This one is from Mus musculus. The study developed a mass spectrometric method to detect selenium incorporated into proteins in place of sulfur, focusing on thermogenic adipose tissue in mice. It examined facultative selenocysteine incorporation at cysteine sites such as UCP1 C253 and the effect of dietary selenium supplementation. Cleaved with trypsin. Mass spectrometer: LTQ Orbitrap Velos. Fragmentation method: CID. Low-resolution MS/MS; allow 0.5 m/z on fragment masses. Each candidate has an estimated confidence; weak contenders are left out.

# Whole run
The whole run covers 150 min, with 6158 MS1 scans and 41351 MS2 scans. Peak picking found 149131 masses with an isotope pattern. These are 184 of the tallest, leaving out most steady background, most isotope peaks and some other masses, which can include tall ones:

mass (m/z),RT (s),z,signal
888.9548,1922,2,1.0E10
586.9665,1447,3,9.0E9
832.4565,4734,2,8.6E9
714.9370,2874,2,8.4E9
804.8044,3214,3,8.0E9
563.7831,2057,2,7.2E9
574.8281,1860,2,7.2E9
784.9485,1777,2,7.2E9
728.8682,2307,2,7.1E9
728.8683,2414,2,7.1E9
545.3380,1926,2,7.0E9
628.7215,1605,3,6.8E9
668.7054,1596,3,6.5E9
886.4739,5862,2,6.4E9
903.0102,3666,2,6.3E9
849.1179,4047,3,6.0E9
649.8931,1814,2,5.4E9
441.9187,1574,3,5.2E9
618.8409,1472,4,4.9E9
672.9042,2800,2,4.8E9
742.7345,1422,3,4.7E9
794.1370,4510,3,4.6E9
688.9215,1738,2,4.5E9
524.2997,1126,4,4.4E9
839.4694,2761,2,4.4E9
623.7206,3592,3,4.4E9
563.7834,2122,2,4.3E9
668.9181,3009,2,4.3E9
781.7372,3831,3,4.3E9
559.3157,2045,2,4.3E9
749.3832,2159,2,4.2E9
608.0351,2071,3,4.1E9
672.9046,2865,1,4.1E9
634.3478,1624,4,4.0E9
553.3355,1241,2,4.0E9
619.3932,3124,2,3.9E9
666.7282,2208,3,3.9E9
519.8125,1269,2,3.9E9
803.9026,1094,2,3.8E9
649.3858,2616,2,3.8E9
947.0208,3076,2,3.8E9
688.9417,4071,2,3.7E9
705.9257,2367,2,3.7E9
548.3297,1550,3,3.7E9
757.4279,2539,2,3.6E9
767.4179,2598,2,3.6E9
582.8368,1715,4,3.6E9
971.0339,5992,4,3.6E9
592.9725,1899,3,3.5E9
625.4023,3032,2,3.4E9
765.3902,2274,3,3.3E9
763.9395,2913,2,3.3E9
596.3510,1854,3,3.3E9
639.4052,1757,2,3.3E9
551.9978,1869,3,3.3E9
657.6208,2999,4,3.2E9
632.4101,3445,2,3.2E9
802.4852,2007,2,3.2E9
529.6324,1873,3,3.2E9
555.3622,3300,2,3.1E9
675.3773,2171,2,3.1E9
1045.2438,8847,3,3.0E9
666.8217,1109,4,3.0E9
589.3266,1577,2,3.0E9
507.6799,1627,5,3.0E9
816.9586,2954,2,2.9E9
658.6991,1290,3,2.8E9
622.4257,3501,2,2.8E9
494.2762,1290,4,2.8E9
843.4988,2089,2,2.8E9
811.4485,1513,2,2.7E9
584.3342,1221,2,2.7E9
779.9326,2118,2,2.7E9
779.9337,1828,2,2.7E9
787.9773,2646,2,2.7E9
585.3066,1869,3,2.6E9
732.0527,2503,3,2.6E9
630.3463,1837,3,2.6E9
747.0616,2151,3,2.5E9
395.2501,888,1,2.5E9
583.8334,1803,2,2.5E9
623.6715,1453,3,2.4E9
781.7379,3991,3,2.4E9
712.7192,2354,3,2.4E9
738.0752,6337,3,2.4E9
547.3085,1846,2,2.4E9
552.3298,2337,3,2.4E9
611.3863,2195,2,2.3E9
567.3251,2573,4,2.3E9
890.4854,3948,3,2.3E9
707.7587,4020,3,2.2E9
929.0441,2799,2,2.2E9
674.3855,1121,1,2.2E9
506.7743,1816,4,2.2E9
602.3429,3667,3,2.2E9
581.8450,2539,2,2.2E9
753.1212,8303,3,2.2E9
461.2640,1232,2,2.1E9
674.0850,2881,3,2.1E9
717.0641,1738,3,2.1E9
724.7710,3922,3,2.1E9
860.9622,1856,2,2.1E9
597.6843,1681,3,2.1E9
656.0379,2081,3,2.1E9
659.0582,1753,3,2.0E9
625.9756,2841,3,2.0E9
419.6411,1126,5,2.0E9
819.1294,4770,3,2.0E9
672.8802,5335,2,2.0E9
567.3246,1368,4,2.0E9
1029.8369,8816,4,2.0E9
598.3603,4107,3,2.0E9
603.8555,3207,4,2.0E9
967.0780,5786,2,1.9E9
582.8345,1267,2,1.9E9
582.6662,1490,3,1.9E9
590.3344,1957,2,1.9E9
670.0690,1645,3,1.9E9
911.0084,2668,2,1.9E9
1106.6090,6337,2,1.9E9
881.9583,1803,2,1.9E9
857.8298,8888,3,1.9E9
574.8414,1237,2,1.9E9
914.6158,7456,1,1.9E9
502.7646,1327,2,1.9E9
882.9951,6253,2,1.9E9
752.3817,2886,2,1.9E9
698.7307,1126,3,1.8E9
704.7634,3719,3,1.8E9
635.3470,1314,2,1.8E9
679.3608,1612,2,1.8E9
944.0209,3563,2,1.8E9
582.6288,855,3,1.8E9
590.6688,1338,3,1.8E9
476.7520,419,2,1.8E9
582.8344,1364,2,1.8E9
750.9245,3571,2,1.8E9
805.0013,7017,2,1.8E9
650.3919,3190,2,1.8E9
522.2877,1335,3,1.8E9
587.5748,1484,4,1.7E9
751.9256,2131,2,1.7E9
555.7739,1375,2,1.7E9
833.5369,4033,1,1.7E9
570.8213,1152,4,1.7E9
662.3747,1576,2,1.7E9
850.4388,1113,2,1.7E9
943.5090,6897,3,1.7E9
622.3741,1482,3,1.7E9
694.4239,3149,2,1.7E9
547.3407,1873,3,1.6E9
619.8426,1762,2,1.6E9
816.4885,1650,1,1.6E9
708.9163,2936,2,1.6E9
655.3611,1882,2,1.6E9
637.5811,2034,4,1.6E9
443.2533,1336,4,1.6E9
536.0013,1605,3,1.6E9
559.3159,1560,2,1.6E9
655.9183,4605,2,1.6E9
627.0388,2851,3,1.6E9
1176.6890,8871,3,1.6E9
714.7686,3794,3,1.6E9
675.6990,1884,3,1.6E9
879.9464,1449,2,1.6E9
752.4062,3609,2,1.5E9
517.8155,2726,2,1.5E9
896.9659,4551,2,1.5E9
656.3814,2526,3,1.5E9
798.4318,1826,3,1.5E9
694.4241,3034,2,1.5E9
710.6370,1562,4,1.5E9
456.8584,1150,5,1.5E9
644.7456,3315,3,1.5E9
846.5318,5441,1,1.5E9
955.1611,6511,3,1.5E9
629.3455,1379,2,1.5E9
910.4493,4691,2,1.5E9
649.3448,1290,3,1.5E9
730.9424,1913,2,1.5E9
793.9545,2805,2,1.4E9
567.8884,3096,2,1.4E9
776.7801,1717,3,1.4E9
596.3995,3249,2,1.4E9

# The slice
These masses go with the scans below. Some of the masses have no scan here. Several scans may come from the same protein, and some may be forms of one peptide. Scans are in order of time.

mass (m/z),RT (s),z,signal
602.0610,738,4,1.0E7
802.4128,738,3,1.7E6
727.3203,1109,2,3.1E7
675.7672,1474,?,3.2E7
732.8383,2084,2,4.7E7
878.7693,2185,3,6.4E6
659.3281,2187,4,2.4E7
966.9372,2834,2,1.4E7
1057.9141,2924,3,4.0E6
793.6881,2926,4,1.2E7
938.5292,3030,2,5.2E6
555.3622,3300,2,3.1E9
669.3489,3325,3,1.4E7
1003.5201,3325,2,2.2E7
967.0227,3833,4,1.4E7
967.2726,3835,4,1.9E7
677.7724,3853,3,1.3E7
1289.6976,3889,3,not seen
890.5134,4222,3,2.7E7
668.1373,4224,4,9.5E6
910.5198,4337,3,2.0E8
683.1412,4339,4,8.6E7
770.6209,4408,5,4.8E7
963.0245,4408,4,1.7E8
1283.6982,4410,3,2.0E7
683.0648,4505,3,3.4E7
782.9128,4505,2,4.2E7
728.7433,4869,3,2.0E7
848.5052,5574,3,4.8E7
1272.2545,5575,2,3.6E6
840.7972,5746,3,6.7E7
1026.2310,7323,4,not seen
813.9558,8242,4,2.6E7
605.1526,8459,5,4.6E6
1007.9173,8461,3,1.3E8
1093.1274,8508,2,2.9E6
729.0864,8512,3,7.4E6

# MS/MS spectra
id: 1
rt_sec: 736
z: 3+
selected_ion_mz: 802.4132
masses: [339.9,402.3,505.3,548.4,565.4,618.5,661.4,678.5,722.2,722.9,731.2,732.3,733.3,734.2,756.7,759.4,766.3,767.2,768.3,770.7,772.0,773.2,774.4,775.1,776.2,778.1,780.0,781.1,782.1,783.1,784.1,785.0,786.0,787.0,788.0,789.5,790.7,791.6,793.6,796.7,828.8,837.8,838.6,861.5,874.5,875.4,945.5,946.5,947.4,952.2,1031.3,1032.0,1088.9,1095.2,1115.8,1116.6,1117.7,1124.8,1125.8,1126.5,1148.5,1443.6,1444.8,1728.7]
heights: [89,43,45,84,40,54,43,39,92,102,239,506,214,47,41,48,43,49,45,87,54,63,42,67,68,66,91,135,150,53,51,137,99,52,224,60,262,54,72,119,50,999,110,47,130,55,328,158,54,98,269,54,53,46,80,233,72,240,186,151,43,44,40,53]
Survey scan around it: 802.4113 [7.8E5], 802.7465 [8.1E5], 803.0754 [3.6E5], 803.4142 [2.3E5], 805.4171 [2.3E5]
Ions assigned: [(339.9, "y5^2"), (402.3, "b2"), (548.4, "y4-NH3"), (565.4, "y4"), (618.5, "y11^2"), (661.4, "y5-NH3"), (678.5, "y5"), (722.2, "y14-H2O^2"), (731.2, "y14^2"), (732.3, "b6"), (733.3, "b6+i"), (766.3, "y15^2"), (789.5, "y6-H2O"), (796.7, "precursor-H2O^3"), (837.8, "y17^2"), (861.5, "y7-NH3"), (874.5, "b8"), (875.4, "b8+i"), (945.5, "b9"), (946.5, "b9+i"), (952.2, "y20^2"), (1031.3, "y22^2"), (1115.8, "b22^2")]
Call: (tmt)-DGTGGDAAAPGAAGTQAELPHRR, strong, 90%

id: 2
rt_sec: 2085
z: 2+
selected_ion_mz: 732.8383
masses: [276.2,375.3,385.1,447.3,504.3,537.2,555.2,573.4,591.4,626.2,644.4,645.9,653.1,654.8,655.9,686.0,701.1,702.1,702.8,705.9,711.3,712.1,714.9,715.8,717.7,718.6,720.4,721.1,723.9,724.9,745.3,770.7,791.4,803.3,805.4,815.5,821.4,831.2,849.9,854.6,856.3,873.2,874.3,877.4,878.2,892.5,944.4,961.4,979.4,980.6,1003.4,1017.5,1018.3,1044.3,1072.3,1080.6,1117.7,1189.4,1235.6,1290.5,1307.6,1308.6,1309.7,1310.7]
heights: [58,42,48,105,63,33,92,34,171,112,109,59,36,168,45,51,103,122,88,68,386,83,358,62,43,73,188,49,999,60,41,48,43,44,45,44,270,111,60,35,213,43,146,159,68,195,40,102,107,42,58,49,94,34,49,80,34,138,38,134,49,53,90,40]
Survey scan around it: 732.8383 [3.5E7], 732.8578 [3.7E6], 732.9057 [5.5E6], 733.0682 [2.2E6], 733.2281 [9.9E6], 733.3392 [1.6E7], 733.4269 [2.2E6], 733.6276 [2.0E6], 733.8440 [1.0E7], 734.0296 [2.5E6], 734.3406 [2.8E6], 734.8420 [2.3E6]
Ions assigned: [(276.2, "y2"), (626.2, "b3-H2O"), (644.4, "b3"), (723.9, "precursor-H2O^2"), (803.3, "y5-H2O"), (821.4, "y5"), (961.4, "b5"), (1189.4, "b6"), (1290.5, "b7")]
Call: (tmt)-C(nem)VSWMC(nem)TR, very weak, 35%; alternatively another sequence or form, moderate, 65%

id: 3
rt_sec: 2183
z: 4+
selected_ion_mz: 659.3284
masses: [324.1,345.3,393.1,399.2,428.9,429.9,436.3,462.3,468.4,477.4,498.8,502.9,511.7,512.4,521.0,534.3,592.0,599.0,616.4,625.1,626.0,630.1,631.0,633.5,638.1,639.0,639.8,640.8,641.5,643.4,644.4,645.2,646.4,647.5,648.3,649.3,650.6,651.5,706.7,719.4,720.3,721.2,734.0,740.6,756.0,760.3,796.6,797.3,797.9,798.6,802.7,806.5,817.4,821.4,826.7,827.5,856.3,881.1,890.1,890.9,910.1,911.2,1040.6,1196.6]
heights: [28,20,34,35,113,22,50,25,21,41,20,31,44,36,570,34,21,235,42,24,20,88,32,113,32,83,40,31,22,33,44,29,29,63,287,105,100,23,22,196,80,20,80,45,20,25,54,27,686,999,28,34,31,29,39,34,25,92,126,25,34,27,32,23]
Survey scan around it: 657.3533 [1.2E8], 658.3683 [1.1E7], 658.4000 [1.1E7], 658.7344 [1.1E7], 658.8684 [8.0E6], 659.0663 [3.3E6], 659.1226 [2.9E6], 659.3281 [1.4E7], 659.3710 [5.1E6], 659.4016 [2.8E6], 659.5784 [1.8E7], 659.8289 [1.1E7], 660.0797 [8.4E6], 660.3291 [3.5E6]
Ions assigned: [(345.3, "b1"), (428.9, "y7^2"), (436.3, "y3"), (521.0, "y9^2"), (599.0, "b6^2"), (633.5, "b12-H2O^3"), (648.3, "y5"), (649.3, "y5+i"), (719.4, "y6"), (720.3, "y6+i"), (734.0, "b15^3"), (797.9, "b9^2"), (856.3, "y7"), (881.1, "b11-H2O^2"), (890.1, "b11^2"), (1040.6, "y9"), (1196.6, "b6")]
Call: (tmt)-DK(tmt)YMAEPWDPSHAPDNFR, very strong, 99%

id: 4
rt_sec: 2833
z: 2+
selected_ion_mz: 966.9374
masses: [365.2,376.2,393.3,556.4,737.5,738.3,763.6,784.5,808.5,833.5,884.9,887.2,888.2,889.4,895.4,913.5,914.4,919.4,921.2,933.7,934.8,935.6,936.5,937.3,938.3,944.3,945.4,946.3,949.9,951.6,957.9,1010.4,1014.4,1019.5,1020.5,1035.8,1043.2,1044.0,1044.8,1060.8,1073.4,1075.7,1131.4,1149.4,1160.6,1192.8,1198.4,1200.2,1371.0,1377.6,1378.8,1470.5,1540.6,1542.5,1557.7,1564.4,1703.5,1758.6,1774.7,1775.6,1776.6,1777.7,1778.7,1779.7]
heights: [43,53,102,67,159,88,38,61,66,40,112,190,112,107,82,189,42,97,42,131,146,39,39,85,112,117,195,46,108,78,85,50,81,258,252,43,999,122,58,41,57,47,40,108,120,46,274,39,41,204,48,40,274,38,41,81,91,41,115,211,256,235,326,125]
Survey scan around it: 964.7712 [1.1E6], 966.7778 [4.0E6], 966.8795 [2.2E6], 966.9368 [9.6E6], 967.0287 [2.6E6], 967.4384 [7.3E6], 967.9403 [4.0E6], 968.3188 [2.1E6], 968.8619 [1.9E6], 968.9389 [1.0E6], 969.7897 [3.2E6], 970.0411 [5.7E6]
Ions assigned: [(365.2, "a1"), (376.2, "y1"), (393.3, "b1"), (556.4, "b2"), (784.5, "b3"), (895.4, "b4-H2O"), (913.5, "b4"), (914.4, "b4+i"), (919.4, "y4"), (957.9, "precursor-H2O^2"), (1014.4, "b5"), (1131.4, "y6-H2O"), (1149.4, "y6"), (1377.6, "y7"), (1378.8, "y7+i"), (1470.5, "b7"), (1540.6, "y8"), (1557.7, "b8")]
Call: (tmt)-YYC(nem)ETC(nem)C(nem)SK(tmt), very strong, 99%

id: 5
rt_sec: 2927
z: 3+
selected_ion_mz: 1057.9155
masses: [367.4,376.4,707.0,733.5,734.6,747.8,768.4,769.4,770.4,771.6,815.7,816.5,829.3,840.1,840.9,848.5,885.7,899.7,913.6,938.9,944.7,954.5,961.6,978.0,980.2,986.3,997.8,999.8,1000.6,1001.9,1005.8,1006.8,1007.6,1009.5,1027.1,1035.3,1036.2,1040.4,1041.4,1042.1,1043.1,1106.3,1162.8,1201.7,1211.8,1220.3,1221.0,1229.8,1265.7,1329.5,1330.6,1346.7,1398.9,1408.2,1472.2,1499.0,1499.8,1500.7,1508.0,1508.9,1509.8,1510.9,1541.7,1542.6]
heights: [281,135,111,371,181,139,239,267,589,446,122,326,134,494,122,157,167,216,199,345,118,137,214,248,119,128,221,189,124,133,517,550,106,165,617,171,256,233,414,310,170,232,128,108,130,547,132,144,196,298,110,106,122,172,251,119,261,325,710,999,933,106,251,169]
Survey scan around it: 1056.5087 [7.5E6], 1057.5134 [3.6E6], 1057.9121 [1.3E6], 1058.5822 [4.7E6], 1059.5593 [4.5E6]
Ions assigned: [(367.4, "y2^2"), (376.4, "y1"), (707.0, "b7^2"), (733.5, "y2"), (734.6, "y2+i"), (747.8, "y8^2"), (840.1, "b9^2"), (848.5, "y3"), (913.6, "b10^2"), (938.9, "y16^3"), (954.5, "y11^2"), (961.6, "y4"), (1041.4, "b12^2"), (1106.3, "b13^2"), (1162.8, "b14^2"), (1201.7, "y6-NH3"), (1220.3, "b15^2"), (1265.7, "b6"), (1346.7, "y7"), (1398.9, "b16^2"), (1541.7, "b8"), (1542.6, "b8+i")]
Call: (tmt)-EK(tmt)YQEEFEHFQQELDK(tmt)K(tmt), very strong, 99%

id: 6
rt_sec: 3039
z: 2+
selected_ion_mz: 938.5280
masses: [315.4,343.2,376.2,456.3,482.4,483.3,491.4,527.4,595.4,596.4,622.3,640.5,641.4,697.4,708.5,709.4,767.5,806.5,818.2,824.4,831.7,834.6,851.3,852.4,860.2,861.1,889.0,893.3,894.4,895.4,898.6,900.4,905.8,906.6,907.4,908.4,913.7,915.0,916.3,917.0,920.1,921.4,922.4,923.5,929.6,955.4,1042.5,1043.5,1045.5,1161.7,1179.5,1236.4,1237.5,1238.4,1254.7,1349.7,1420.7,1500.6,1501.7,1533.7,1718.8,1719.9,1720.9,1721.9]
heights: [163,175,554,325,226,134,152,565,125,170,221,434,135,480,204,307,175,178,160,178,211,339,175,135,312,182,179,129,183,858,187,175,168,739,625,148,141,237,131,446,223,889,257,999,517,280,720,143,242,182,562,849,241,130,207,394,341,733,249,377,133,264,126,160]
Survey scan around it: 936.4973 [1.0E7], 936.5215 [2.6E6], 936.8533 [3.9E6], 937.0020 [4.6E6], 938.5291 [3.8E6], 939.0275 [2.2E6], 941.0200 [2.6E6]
Ions assigned: [(343.2, "b1"), (376.2, "y1"), (456.3, "b2"), (491.4, "y2"), (527.4, "b3"), (622.3, "y3"), (640.5, "b4"), (641.4, "b4+i"), (697.4, "b5"), (767.5, "y12^2"), (806.5, "a6"), (834.6, "b6"), (898.6, "y5"), (921.4, "b7"), (922.4, "b7+i"), (929.6, "precursor-H2O^2"), (955.4, "y6"), (1042.5, "y7"), (1043.5, "y7+i"), (1179.5, "y8"), (1236.4, "y9"), (1237.5, "y9+i"), (1254.7, "b10"), (1349.7, "y10"), (1420.7, "y11"), (1500.6, "b12"), (1501.7, "b12+i"), (1533.7, "y12")]
Call: (tmt)-IIALGHSGFEMDK(tmt), very strong, 99%

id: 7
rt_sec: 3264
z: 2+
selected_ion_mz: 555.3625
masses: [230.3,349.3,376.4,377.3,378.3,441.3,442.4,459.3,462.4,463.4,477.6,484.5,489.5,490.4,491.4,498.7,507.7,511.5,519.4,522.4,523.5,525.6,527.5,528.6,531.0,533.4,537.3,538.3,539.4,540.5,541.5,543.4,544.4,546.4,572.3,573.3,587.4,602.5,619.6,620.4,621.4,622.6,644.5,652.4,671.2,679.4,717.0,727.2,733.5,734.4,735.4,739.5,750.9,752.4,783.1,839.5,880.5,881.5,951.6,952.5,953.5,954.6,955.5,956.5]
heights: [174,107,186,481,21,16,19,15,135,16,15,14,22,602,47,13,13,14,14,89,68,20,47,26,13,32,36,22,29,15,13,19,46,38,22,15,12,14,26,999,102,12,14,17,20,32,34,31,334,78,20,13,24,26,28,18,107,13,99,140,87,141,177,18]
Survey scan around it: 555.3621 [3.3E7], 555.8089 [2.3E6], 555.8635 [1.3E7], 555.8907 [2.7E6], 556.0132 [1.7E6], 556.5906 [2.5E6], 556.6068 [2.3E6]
Ions assigned: [(546.4, "precursor-H2O^2")]
Call: (tmt)-HVRLLSR, very weak, 30%; alternatively another sequence or form, moderate, 70%

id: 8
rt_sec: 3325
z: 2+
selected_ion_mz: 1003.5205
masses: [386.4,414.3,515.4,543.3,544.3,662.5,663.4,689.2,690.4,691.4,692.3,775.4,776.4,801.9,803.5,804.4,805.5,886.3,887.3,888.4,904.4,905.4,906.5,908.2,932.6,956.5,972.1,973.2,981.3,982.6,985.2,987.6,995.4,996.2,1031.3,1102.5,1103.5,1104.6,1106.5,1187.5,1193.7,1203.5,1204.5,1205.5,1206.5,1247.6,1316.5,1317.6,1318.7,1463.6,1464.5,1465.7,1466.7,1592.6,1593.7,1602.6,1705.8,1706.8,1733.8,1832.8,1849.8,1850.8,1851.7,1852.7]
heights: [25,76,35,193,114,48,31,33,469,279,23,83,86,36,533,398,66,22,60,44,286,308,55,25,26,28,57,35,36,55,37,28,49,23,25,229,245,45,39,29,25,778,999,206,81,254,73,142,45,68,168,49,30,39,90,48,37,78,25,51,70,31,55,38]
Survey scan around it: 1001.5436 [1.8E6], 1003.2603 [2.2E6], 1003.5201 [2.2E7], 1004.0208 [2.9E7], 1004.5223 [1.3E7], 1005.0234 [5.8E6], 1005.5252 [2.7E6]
Ions assigned: [(386.4, "a2"), (414.3, "b2"), (515.4, "a3"), (543.3, "b3"), (662.5, "a4"), (690.4, "b4"), (775.4, "a5"), (776.4, "y6"), (803.5, "b5"), (887.3, "y7-NH3"), (888.4, "y7-NH3+i"), (904.4, "y7"), (987.6, "b7"), (1102.5, "b8"), (1106.5, "y9"), (1203.5, "y10"), (1316.5, "y11"), (1463.6, "y12"), (1592.6, "y13"), (1705.8, "y14")]
Call: (tmt)-ALEFIPSDQQNEMVR, very strong, 99%

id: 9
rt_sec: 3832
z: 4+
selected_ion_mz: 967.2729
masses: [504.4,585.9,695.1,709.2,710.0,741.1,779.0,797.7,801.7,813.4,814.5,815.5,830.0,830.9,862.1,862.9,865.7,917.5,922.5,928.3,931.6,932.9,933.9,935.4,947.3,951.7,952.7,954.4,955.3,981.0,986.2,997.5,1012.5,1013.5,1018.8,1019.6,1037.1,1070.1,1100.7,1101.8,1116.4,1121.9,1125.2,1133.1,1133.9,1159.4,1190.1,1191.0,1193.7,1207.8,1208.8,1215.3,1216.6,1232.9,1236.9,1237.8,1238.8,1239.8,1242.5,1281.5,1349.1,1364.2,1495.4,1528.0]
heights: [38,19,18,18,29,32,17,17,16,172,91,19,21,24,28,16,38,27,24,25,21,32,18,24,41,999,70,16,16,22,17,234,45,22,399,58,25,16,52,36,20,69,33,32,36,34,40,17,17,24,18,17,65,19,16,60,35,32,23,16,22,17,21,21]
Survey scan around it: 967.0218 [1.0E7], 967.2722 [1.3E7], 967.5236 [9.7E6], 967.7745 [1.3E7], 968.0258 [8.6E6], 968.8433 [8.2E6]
Ions assigned: [(504.4, "y2"), (813.4, "y5"), (814.5, "y5+i"), (865.7, "y11^2"), (935.4, "b6-NH3"), (1012.5, "b14^2"), (1018.8, "b21^3"), (1190.1, "b17^2")]
Call: (tmt)-AM(ox)EEMN(deam)GK(tmt)DLEGENIEIVFAK(tmt)PPDQK(tmt), weak, 55%; alternatively (tmt)-AMEEM(ox)NGK(tmt)DLEGEN(deam)IEIVFAK(tmt)PPDQK(tmt), very weak, 15%; alternatively (tmt)-AM(ox)EEMNGK(tmt)DLEGEN(deam)IEIVFAK(tmt)PPDQK(tmt), very weak, 15%; alternatively (tmt)-AM(ox)EEMNGK(tmt)DLEGENIEIVFAK(tmt)PPDQK(tmt) as its M+1 isotope, very weak, 10%

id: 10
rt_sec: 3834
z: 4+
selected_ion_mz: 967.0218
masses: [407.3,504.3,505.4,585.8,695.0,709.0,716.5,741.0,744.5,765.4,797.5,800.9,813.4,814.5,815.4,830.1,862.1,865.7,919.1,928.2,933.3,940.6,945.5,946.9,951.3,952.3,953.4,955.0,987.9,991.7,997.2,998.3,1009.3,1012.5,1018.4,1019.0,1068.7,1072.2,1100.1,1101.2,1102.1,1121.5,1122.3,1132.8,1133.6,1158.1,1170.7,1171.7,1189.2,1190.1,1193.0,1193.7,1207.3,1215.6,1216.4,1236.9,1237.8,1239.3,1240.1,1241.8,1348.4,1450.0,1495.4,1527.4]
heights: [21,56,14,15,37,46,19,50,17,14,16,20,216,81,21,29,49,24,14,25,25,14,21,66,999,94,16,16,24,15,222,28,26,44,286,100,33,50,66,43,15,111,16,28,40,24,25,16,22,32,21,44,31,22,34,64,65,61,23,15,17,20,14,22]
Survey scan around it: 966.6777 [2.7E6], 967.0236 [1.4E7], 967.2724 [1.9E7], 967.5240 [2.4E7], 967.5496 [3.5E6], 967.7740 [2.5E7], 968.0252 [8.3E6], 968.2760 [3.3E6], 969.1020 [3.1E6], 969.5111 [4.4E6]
Ions assigned: [(407.3, "y5^2"), (504.3, "y2"), (505.4, "y2+i"), (695.0, "y8^2"), (741.0, "b9^2"), (813.4, "y5"), (814.5, "y5+i"), (862.1, "b11^2"), (865.7, "y11^2"), (933.3, "b6-H2O"), (951.3, "b6"), (952.3, "b6+i"), (1018.4, "b21^3"), (1068.7, "b15^2"), (1072.2, "y15^2"), (1121.5, "b24^3"), (1170.7, "y6"), (1171.7, "y6+i"), (1239.3, "b18^2")]
Call: (tmt)-AMEEM(ox)NGK(tmt)DLEGENIEIVFAK(tmt)PPDQK(tmt), weak, 50%; alternatively (tmt)-AM(ox)EEMNGK(tmt)DLEGENIEIVFAK(tmt)PPDQK(tmt), weak, 50%

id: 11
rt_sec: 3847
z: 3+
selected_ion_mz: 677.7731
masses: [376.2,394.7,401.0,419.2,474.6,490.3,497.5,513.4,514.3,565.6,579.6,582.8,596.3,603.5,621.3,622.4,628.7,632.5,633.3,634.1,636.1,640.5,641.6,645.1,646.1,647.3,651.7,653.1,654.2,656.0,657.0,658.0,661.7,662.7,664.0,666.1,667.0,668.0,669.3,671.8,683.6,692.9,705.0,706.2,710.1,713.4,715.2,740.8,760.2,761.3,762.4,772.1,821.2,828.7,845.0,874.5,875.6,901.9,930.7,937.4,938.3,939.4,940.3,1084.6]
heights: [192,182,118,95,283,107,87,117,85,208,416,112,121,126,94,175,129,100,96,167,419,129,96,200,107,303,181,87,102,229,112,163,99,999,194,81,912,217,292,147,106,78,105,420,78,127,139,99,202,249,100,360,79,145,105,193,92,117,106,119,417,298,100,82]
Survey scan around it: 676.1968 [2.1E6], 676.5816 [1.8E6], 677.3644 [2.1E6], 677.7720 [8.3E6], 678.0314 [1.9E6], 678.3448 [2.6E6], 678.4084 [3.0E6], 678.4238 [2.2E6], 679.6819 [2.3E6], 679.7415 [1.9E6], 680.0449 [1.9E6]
Ions assigned: [(376.2, "y1"), (401.0, "b3^2"), (579.6, "b6^2"), (603.5, "y3"), (636.1, "b7^2"), (706.2, "b9-H2O^2"), (715.2, "b9^2"), (761.3, "y5"), (762.4, "y5+i"), (772.1, "b10^2"), (828.7, "b11^2"), (874.5, "y6"), (875.6, "y6+i"), (1084.6, "y8")]
Call: (tmt)-NVK(tmt)FPILSANIK(tmt), very strong, 99%

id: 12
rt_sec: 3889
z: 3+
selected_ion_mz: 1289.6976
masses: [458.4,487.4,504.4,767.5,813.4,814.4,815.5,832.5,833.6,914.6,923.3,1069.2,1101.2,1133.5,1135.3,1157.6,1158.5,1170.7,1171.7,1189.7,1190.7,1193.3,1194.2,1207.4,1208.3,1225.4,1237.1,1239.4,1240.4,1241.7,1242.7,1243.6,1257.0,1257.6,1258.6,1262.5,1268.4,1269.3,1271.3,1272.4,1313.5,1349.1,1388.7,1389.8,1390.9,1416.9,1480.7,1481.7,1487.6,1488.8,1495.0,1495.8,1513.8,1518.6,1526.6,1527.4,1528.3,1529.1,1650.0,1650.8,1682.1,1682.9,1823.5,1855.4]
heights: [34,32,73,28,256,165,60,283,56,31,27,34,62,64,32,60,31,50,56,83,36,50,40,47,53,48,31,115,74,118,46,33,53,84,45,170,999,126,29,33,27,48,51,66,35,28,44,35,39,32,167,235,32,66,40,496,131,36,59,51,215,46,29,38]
Ions assigned: [(504.4, "y2"), (813.4, "y5"), (814.4, "y5+i"), (1069.2, "b15^2"), (1133.5, "b16^2"), (1170.7, "y6"), (1189.7, "y25^3 or b17^2"), (1193.3, "y17^2"), (1239.4, "b18^2"), (1241.7, "y7"), (1242.7, "y7+i"), (1388.7, "y8"), (1527.4, "b21^2"), (1682.1, "b24^2")]
Call: (tmt)-AMEEM(ox)N(deam)GK(tmt)DLEGENIEIVFAK(tmt)PPDQK(tmt) as its M+1 isotope, weak, 40%; alternatively (tmt)-AMEEM(ox)NGK(tmt)DLEGENIEIVFAK(tmt)PPDQK(tmt) as its M+2 isotope, very weak, 25%; alternatively (tmt)-AM(ox)EEMNGK(tmt)DLEGENIEIVFAK(tmt)PPDQK(tmt) as its M+2 isotope, very weak, 20%; alternatively another sequence or form, very weak, 15%

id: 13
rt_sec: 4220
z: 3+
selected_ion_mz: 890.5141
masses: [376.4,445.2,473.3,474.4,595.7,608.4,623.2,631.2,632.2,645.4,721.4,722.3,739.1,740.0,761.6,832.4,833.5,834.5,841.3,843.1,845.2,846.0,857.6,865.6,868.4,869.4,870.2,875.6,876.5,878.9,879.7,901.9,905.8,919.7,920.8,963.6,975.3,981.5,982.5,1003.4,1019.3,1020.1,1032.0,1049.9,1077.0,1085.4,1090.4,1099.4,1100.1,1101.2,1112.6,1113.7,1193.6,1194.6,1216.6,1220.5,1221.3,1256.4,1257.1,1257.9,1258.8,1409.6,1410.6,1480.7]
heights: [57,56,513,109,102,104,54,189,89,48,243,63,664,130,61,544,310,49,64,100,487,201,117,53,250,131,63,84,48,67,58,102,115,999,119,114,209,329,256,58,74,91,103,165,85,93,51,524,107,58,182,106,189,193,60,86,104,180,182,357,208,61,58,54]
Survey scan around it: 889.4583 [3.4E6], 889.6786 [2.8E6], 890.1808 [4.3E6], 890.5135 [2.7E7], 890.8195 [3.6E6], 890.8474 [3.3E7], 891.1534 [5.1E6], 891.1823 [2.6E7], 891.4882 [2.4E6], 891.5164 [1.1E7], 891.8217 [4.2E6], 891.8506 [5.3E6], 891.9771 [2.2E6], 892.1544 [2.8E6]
Ions assigned: [(376.4, "y1"), (445.2, "b3"), (473.3, "y2"), (474.4, "y2+i"), (608.4, "b4"), (721.4, "b5"), (722.3, "b5+i"), (739.1, "y9^2"), (832.4, "y5"), (833.5, "y5+i"), (845.2, "y11^2"), (868.4, "b6"), (869.4, "b6+i"), (901.9, "y12^2"), (919.7, "b13^2"), (975.3, "y13^2"), (981.5, "b7"), (982.5, "b7+i"), (1032.0, "y14^2"), (1049.9, "b15^2"), (1099.4, "b16^2"), (1193.6, "b9"), (1409.6, "b11"), (1410.6, "b11+i"), (1480.7, "b12")]
Call: (tmt)-SGAYLFLPDSEAK(tmt)PYVPK(tmt), very strong, 99%

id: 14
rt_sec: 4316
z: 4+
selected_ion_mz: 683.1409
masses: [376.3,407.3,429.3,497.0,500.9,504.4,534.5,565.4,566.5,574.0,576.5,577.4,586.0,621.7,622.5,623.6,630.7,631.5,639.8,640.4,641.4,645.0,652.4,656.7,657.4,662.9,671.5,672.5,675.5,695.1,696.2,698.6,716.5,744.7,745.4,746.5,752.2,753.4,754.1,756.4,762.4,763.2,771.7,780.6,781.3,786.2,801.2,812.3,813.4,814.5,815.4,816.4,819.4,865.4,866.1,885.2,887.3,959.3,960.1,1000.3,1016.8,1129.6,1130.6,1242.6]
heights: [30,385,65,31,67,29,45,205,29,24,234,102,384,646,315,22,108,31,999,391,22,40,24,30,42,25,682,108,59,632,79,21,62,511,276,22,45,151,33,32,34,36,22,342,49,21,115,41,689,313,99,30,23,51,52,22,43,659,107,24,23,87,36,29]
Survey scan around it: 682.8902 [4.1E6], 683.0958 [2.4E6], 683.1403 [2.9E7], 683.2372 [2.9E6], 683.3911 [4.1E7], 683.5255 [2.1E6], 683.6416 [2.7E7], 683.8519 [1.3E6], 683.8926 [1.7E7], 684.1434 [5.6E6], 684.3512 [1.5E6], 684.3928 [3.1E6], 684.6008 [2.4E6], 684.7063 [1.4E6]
Ions assigned: [(376.3, "y1"), (407.3, "y5^2"), (504.4, "y2"), (565.4, "b8^2"), (586.0, "y6^2"), (621.7, "b9^2 or y7^2"), (671.5, "b10^2"), (695.1, "y8^2"), (716.5, "y4"), (744.7, "y9^2"), (780.6, "b12^2"), (801.2, "y10^2"), (813.4, "y5"), (814.5, "y5+i"), (887.3, "b6"), (959.3, "b13^2"), (1129.6, "b8"), (1130.6, "b8+i"), (1242.6, "b9")]
Call: (tmt)-DLEGENIEIVFAK(tmt)PPDQK(tmt), very strong, 99%

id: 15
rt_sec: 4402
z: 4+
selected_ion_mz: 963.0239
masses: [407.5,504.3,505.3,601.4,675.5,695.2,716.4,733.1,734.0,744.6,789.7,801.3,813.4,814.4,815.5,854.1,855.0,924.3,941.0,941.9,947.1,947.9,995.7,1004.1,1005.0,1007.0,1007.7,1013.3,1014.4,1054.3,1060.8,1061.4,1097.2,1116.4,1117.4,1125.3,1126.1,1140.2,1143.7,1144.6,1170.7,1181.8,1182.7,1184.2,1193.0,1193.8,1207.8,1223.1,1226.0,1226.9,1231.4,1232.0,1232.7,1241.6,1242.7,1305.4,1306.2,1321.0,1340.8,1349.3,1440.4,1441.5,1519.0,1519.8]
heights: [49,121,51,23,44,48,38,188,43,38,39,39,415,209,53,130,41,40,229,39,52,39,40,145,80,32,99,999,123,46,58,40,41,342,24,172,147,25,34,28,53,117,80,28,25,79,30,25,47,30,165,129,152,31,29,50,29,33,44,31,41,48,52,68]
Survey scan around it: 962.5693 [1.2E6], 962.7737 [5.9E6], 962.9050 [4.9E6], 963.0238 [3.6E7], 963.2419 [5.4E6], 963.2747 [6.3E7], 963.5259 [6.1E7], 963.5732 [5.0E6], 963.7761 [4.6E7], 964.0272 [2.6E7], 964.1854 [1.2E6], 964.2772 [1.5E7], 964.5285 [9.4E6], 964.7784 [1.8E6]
Compared with scan 14, this peptide measures about 1119.53 Da heavier. Recurring here: scan 14's y2, y4 and y5. Shifted by that mass, divided by the ion's charge: scan 14's b8^2 to 1125.3 (b16^2 here), b10^2 to 1231.4 (b18^2 here), b13^2 to 1519.0 (b21^2 here).
Ions assigned: [(504.3, "y2"), (505.3, "y2+i"), (601.4, "y3-H2O"), (675.5, "b8^2"), (716.4, "y4"), (733.1, "b9^2"), (813.4, "y5"), (814.4, "y5+i"), (854.1, "b11^2"), (947.1, "b13^2"), (1004.1, "b14^2"), (1013.3, "b21^3"), (1060.8, "b15^2"), (1125.3, "b16^2"), (1170.7, "y6"), (1181.8, "b17^2"), (1231.4, "b18^2"), (1519.0, "b21^2")]
Call: (tmt)-AMEEMNGK(tmt)DLEGENIEIVFAK(tmt)PPDQK(tmt), very strong, 99%

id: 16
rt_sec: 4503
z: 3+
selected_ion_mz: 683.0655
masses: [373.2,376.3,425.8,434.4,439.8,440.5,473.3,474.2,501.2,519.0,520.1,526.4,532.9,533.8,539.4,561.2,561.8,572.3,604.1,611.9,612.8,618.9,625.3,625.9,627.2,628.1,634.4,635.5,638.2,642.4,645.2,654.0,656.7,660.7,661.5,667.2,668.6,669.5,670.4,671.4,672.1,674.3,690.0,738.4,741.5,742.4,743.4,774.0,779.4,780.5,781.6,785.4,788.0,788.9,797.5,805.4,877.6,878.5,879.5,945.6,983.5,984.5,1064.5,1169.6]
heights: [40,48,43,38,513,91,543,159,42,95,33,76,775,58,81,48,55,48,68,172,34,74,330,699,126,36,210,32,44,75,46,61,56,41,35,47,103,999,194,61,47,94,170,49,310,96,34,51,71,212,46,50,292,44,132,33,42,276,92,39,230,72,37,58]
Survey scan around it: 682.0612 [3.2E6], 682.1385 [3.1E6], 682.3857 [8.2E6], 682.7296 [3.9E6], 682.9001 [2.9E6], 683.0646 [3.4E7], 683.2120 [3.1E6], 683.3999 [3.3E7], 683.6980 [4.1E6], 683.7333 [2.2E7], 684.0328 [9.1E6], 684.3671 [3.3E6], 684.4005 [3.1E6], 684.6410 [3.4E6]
Ions assigned: [(376.3, "y1"), (439.8, "b6^2"), (473.3, "y2"), (532.9, "b7^2"), (572.3, "y3"), (625.9, "b8^2"), (642.4, "b4"), (654.0, "y8^2"), (669.5, "y4"), (670.4, "y4+i"), (690.0, "b9^2"), (738.4, "b10^2"), (741.5, "b5"), (742.4, "b5+i"), (780.5, "y5-NH3"), (781.6, "y5-NH3+i"), (797.5, "y5"), (878.5, "b6"), (879.5, "b6+i"), (983.5, "y6"), (984.5, "y6+i"), (1169.6, "y7")]
Call: (tmt)-LMPAVHWWQPVPK(tmt), very strong, 99%

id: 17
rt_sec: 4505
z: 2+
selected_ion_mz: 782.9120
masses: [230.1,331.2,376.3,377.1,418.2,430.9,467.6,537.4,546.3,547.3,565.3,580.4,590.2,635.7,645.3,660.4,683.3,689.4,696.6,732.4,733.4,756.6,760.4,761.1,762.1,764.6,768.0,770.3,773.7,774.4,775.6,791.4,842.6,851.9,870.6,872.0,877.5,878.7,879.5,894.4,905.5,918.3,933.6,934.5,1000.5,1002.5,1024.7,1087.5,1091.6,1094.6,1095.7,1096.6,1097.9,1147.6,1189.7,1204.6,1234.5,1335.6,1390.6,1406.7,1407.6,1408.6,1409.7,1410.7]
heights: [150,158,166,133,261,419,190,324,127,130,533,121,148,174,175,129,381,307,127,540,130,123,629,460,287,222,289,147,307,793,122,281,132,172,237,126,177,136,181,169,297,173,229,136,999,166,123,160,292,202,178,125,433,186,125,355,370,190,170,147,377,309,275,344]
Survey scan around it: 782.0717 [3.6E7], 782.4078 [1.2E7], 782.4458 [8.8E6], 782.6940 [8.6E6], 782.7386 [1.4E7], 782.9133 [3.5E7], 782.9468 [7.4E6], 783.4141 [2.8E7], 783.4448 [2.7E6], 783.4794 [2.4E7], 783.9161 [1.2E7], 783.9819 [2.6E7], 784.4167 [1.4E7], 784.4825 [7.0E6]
Ions assigned: [(331.2, "b1"), (418.2, "b2"), (537.4, "a3"), (547.3, "b3-H2O"), (565.3, "b3"), (660.4, "y4"), (773.7, "precursor-H2O^2"), (774.4, "y5"), (775.6, "y5+i"), (791.4, "b5"), (877.5, "a6"), (905.5, "b6"), (1000.5, "y7"), (1091.6, "b7"), (1147.6, "y8"), (1204.6, "b8"), (1234.5, "y9"), (1390.6, "b9")]
Call: (tmt)-TSFPENWLWR, very strong, 99%

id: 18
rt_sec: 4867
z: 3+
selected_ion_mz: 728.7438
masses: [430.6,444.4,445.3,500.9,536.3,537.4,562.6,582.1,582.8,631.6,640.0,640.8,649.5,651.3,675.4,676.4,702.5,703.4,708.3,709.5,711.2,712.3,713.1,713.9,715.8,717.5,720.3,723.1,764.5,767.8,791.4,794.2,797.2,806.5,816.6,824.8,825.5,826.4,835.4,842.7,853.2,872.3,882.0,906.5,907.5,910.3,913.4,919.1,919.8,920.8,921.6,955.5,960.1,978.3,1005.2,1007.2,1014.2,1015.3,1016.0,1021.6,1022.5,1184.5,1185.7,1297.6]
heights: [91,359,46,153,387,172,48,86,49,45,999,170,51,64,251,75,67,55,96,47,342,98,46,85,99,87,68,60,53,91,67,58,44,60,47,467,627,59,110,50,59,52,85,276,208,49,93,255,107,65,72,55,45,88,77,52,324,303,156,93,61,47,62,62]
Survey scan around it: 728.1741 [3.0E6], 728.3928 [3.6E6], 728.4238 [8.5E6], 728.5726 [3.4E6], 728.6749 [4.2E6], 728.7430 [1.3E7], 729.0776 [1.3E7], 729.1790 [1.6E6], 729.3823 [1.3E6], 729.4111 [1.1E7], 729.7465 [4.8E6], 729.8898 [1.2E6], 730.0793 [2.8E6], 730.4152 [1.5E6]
Ions assigned: [(444.4, "b4^2"), (500.9, "b5^2"), (536.3, "y4"), (537.4, "y4+i"), (640.0, "b7^2"), (649.5, "y11^2"), (651.3, "y5"), (675.4, "b8^2"), (711.2, "b9^2"), (713.9, "y12^2"), (764.5, "y6"), (767.8, "b10^2"), (824.8, "b11^2"), (835.4, "y7"), (882.0, "b12^2"), (906.5, "y8"), (1021.6, "y9"), (1022.5, "y9+i"), (1184.5, "y10"), (1297.6, "y11")]
Call: (tmt)-NK(tmt)GEIYDAAIDLFTR, very strong, 99%

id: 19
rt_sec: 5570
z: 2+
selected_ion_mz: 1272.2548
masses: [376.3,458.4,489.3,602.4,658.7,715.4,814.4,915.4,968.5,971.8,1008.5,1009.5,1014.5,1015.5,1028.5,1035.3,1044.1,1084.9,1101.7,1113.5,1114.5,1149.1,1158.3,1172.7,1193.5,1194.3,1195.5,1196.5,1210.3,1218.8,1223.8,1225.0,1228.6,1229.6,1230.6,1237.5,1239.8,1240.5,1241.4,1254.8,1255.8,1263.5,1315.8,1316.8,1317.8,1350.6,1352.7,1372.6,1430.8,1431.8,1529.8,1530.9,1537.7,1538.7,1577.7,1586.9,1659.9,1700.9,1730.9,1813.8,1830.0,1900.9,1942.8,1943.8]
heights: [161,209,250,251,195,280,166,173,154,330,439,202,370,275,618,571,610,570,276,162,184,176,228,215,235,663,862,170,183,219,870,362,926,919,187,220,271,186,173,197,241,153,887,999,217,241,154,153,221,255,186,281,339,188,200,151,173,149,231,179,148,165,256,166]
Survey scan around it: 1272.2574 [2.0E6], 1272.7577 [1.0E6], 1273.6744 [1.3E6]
Ions assigned: [(376.3, "y1"), (458.4, "b2"), (489.3, "y2"), (602.4, "y3"), (715.4, "b4"), (814.4, "b5"), (915.4, "y12^2"), (971.8, "b13^2"), (1014.5, "b7"), (1015.5, "b7+i"), (1028.5, "b14^2"), (1084.9, "b15^2"), (1113.5, "b8"), (1228.6, "b9"), (1263.5, "precursor-H2O^2"), (1315.8, "y7"), (1430.8, "y8"), (1529.8, "y9")]
Call: (tmt)-LDQEVAEVDK(tmt)NIELLK(tmt), very strong, 99%

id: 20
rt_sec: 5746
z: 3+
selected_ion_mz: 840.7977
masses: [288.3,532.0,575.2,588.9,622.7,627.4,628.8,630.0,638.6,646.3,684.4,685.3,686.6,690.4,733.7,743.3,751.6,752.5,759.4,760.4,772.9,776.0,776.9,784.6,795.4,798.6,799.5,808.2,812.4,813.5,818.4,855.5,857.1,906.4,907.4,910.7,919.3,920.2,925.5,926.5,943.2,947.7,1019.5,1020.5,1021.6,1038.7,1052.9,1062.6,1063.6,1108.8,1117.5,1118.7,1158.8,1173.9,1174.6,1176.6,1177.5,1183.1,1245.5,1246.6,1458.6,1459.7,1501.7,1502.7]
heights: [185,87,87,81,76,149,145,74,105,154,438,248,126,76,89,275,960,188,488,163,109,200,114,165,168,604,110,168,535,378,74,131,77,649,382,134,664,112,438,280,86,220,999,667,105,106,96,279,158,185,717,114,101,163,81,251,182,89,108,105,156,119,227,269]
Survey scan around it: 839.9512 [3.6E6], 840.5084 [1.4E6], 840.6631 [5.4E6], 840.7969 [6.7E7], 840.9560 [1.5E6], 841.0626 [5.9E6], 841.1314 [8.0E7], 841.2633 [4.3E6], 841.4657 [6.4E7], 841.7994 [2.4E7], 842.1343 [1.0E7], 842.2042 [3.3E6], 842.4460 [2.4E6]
Ions assigned: [(288.3, "y2 or b3^2"), (532.0, "y9^2"), (575.2, "b3"), (588.9, "y10^2"), (627.4, "y5"), (630.0, "y11-NH3^2"), (638.6, "y11^2"), (646.3, "b4"), (684.4, "y6"), (685.3, "y6+i"), (751.6, "y13^2"), (759.4, "b5"), (760.4, "b5+i"), (795.4, "y7-NH3"), (798.6, "b12^2"), (808.2, "y14^2"), (812.4, "y7"), (906.4, "b6"), (907.4, "b6+i"), (919.3, "b14^2"), (925.5, "y8"), (926.5, "y8+i"), (947.7, "b15^2"), (1019.5, "b7"), (1020.5, "b7+i"), (1052.9, "b17^2"), (1062.6, "y9"), (1063.6, "y9+i"), (1117.5, "b18^2"), (1173.9, "b19^2"), (1176.6, "y10"), (1177.5, "y10+i"), (1245.5, "b9"), (1246.6, "b9+i"), (1458.6, "b11"), (1459.7, "b11+i"), (1501.7, "y13")]
Call: (tmt)-DTEALFLPEVNHLQGPLELR, very strong, 99%

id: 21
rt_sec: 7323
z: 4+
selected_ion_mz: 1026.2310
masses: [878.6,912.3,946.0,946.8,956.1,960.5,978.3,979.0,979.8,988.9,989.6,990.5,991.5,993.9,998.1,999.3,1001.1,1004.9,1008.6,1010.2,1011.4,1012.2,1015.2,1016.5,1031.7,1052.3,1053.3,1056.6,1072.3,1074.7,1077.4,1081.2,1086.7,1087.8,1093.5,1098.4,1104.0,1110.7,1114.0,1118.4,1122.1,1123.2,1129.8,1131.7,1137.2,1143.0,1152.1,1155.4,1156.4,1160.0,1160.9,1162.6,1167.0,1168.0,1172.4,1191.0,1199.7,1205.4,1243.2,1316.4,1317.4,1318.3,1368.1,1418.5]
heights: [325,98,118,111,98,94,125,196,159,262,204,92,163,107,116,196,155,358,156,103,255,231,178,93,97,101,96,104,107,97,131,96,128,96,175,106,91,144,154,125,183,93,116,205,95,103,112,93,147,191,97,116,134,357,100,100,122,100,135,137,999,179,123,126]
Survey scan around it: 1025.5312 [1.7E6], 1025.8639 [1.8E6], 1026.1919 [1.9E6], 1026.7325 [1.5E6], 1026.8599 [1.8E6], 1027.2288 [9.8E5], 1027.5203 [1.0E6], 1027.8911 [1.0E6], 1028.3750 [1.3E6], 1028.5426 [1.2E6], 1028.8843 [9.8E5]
Ions assigned: no assignments
Call: not identified

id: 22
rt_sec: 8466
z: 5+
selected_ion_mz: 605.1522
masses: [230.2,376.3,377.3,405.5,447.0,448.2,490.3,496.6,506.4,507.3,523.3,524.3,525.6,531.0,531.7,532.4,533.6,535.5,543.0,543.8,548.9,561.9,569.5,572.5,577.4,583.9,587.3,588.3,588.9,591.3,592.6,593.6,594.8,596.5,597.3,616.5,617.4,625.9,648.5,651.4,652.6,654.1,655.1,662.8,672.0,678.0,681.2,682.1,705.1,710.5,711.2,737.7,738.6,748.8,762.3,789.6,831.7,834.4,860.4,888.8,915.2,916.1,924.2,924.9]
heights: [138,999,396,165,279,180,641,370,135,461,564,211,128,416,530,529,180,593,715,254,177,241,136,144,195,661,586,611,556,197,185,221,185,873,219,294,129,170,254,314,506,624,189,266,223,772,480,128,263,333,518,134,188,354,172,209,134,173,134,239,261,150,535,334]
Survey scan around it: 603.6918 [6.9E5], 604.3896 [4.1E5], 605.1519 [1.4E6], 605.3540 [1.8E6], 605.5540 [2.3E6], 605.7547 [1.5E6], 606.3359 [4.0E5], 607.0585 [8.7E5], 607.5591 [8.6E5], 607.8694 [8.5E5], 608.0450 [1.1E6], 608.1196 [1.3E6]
Ions assigned: [(376.3, "y1"), (447.0, "y5^2"), (506.4, "y2-NH3"), (523.3, "y2"), (524.3, "y2+i"), (543.0, "b6^2"), (651.4, "y3"), (652.6, "y10^2"), (681.2, "b8^2"), (831.7, "y13^2"), (860.4, "b11^2"), (888.8, "b12^2"), (915.2, "b13-H2O^2"), (924.2, "b13^2")]
Call: (tmt)-AIEALK(tmt)EFNEDGALAVLQQFK(tmt), very strong, 99%

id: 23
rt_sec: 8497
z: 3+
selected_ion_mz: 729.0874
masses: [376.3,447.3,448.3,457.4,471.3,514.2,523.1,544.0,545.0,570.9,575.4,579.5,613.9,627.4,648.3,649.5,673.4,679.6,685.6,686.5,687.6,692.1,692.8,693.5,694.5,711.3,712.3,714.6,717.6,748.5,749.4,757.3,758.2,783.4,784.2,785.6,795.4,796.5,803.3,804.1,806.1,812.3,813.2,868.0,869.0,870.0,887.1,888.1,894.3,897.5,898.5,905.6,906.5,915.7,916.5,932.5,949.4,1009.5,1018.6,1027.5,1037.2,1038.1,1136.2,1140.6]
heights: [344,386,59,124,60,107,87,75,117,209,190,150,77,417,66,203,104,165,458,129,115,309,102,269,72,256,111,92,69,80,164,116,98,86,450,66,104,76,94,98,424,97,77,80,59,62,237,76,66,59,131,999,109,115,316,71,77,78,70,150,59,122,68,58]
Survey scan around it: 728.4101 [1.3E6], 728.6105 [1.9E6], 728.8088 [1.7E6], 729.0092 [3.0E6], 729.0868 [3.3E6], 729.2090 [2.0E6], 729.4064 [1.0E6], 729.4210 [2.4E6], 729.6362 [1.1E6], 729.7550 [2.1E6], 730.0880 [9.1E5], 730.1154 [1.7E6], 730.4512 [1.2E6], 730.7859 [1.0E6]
Ions assigned: [(376.3, "y1"), (447.3, "y2"), (448.3, "y2+i"), (514.2, "b7^2 or y7-H2O^2"), (570.9, "b8^2 or y8-H2O^2"), (575.4, "y3"), (627.4, "b9^2"), (692.1, "b10^2"), (748.5, "y11-H2O^2"), (749.4, "b11^2"), (806.1, "b12^2"), (870.0, "b13^2"), (898.5, "b6"), (905.6, "b14^2"), (932.5, "y6"), (1009.5, "b7-H2O"), (1027.5, "b7"), (1140.6, "b8")]
Call: (tmt)-ESPELLELIEDLQAK(tmt), very strong, 99%

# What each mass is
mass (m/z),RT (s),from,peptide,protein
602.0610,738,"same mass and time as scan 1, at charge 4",(tmt)-DGTGGDAAAPGAAGTQAELPHRR,Lman1
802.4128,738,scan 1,(tmt)-DGTGGDAAAPGAAGTQAELPHRR,Lman1
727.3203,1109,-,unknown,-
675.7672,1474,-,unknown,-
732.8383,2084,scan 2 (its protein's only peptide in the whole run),(tmt)-C(nem)VSWMC(nem)TR (only a guess),"Wdfy1, if the peptide is right (rests on one peptide)"
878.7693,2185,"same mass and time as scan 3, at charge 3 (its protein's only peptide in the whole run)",(tmt)-DK(tmt)YMAEPWDPSHAPDNFR,Slc12a4 (rests on one peptide)
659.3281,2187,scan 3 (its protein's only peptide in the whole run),(tmt)-DK(tmt)YMAEPWDPSHAPDNFR,Slc12a4 (rests on one peptide)
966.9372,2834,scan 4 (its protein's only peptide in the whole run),(tmt)-YYC(nem)ETC(nem)C(nem)SK(tmt),Usp46 (rests on one peptide)
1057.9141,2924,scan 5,(tmt)-EK(tmt)YQEEFEHFQQELDK(tmt)K(tmt),Lman1
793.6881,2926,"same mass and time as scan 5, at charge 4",(tmt)-EK(tmt)YQEEFEHFQQELDK(tmt)K(tmt),Lman1
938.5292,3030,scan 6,(tmt)-IIALGHSGFEMDK(tmt),Nt5e
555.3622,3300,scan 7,(tmt)-HVRLLSR (only a guess),"Tsg101, if the peptide is right"
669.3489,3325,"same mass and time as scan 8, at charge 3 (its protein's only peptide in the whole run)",(tmt)-ALEFIPSDQQNEMVR,Pum1 (or a close relative) (rests on one peptide)
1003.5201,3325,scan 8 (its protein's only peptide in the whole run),(tmt)-ALEFIPSDQQNEMVR,Pum1 (or a close relative) (rests on one peptide)
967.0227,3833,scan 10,(tmt)-AMEEM(ox)NGK(tmt)DLEGENIEIVFAK(tmt)PPDQK(tmt) (site uncertain),Syncrip
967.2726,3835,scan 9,(tmt)-AM(ox)EEMN(deam)GK(tmt)DLEGENIEIVFAK(tmt)PPDQK(tmt) (modification uncertain),Syncrip
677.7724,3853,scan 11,(tmt)-NVK(tmt)FPILSANIK(tmt),Nt5e
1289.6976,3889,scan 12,(tmt)-AMEEM(ox)N(deam)GK(tmt)DLEGENIEIVFAK(tmt)PPDQK(tmt) as its M+1 isotope (modification uncertain),Syncrip
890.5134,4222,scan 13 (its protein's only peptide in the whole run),(tmt)-SGAYLFLPDSEAK(tmt)PYVPK(tmt),Man2a2 (rests on one peptide)
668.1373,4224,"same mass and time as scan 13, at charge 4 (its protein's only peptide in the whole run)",(tmt)-SGAYLFLPDSEAK(tmt)PYVPK(tmt),Man2a2 (rests on one peptide)
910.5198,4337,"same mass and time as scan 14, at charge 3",(tmt)-DLEGENIEIVFAK(tmt)PPDQK(tmt),Syncrip
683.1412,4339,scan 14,(tmt)-DLEGENIEIVFAK(tmt)PPDQK(tmt),Syncrip
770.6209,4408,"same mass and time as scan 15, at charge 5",(tmt)-AMEEMNGK(tmt)DLEGENIEIVFAK(tmt)PPDQK(tmt),Syncrip
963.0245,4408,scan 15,(tmt)-AMEEMNGK(tmt)DLEGENIEIVFAK(tmt)PPDQK(tmt),Syncrip
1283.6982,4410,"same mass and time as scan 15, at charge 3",(tmt)-AMEEMNGK(tmt)DLEGENIEIVFAK(tmt)PPDQK(tmt),Syncrip
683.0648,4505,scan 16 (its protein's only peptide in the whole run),(tmt)-LMPAVHWWQPVPK(tmt),Sumf2 (rests on one peptide)
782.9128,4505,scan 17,(tmt)-TSFPENWLWR,C4b (or a close relative)
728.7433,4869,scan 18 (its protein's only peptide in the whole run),(tmt)-NK(tmt)GEIYDAAIDLFTR,Pik3ca (rests on one peptide)
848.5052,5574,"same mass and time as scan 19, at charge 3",(tmt)-LDQEVAEVDK(tmt)NIELLK(tmt),Tsg101
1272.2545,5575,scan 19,(tmt)-LDQEVAEVDK(tmt)NIELLK(tmt),Tsg101
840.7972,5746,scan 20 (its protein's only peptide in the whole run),(tmt)-DTEALFLPEVNHLQGPLELR,Qsox1 (rests on one peptide)
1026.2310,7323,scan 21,unknown,-
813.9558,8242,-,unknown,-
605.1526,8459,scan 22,(tmt)-AIEALK(tmt)EFNEDGALAVLQQFK(tmt),Syncrip
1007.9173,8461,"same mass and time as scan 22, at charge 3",(tmt)-AIEALK(tmt)EFNEDGALAVLQQFK(tmt),Syncrip
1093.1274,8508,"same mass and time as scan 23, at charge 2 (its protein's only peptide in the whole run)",(tmt)-ESPELLELIEDLQAK(tmt),Utp3 (rests on one peptide)
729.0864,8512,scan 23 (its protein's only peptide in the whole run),(tmt)-ESPELLELIEDLQAK(tmt),Utp3 (rests on one peptide)

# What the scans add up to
- Scans 1 and 5: 2 peptides of Protein ERGIC-53 (Lman1, Q9D0F3). These scans cover residues 31-53 and 295-311 of its 517 residues.
- Scans 6 and 11: 2 peptides of 5'-nucleotidase (Nt5e, Q61503). These scans cover residues 136-147 and 217-229 of its 576 residues.
- Scans 9, 10, 12, 14, 15 and 22: 3 peptides of Heterogeneous nuclear ribonucleoprotein Q (Syncrip, Q7TMK9). These scans cover residues 61-81 and 387-412 of its 623 residues.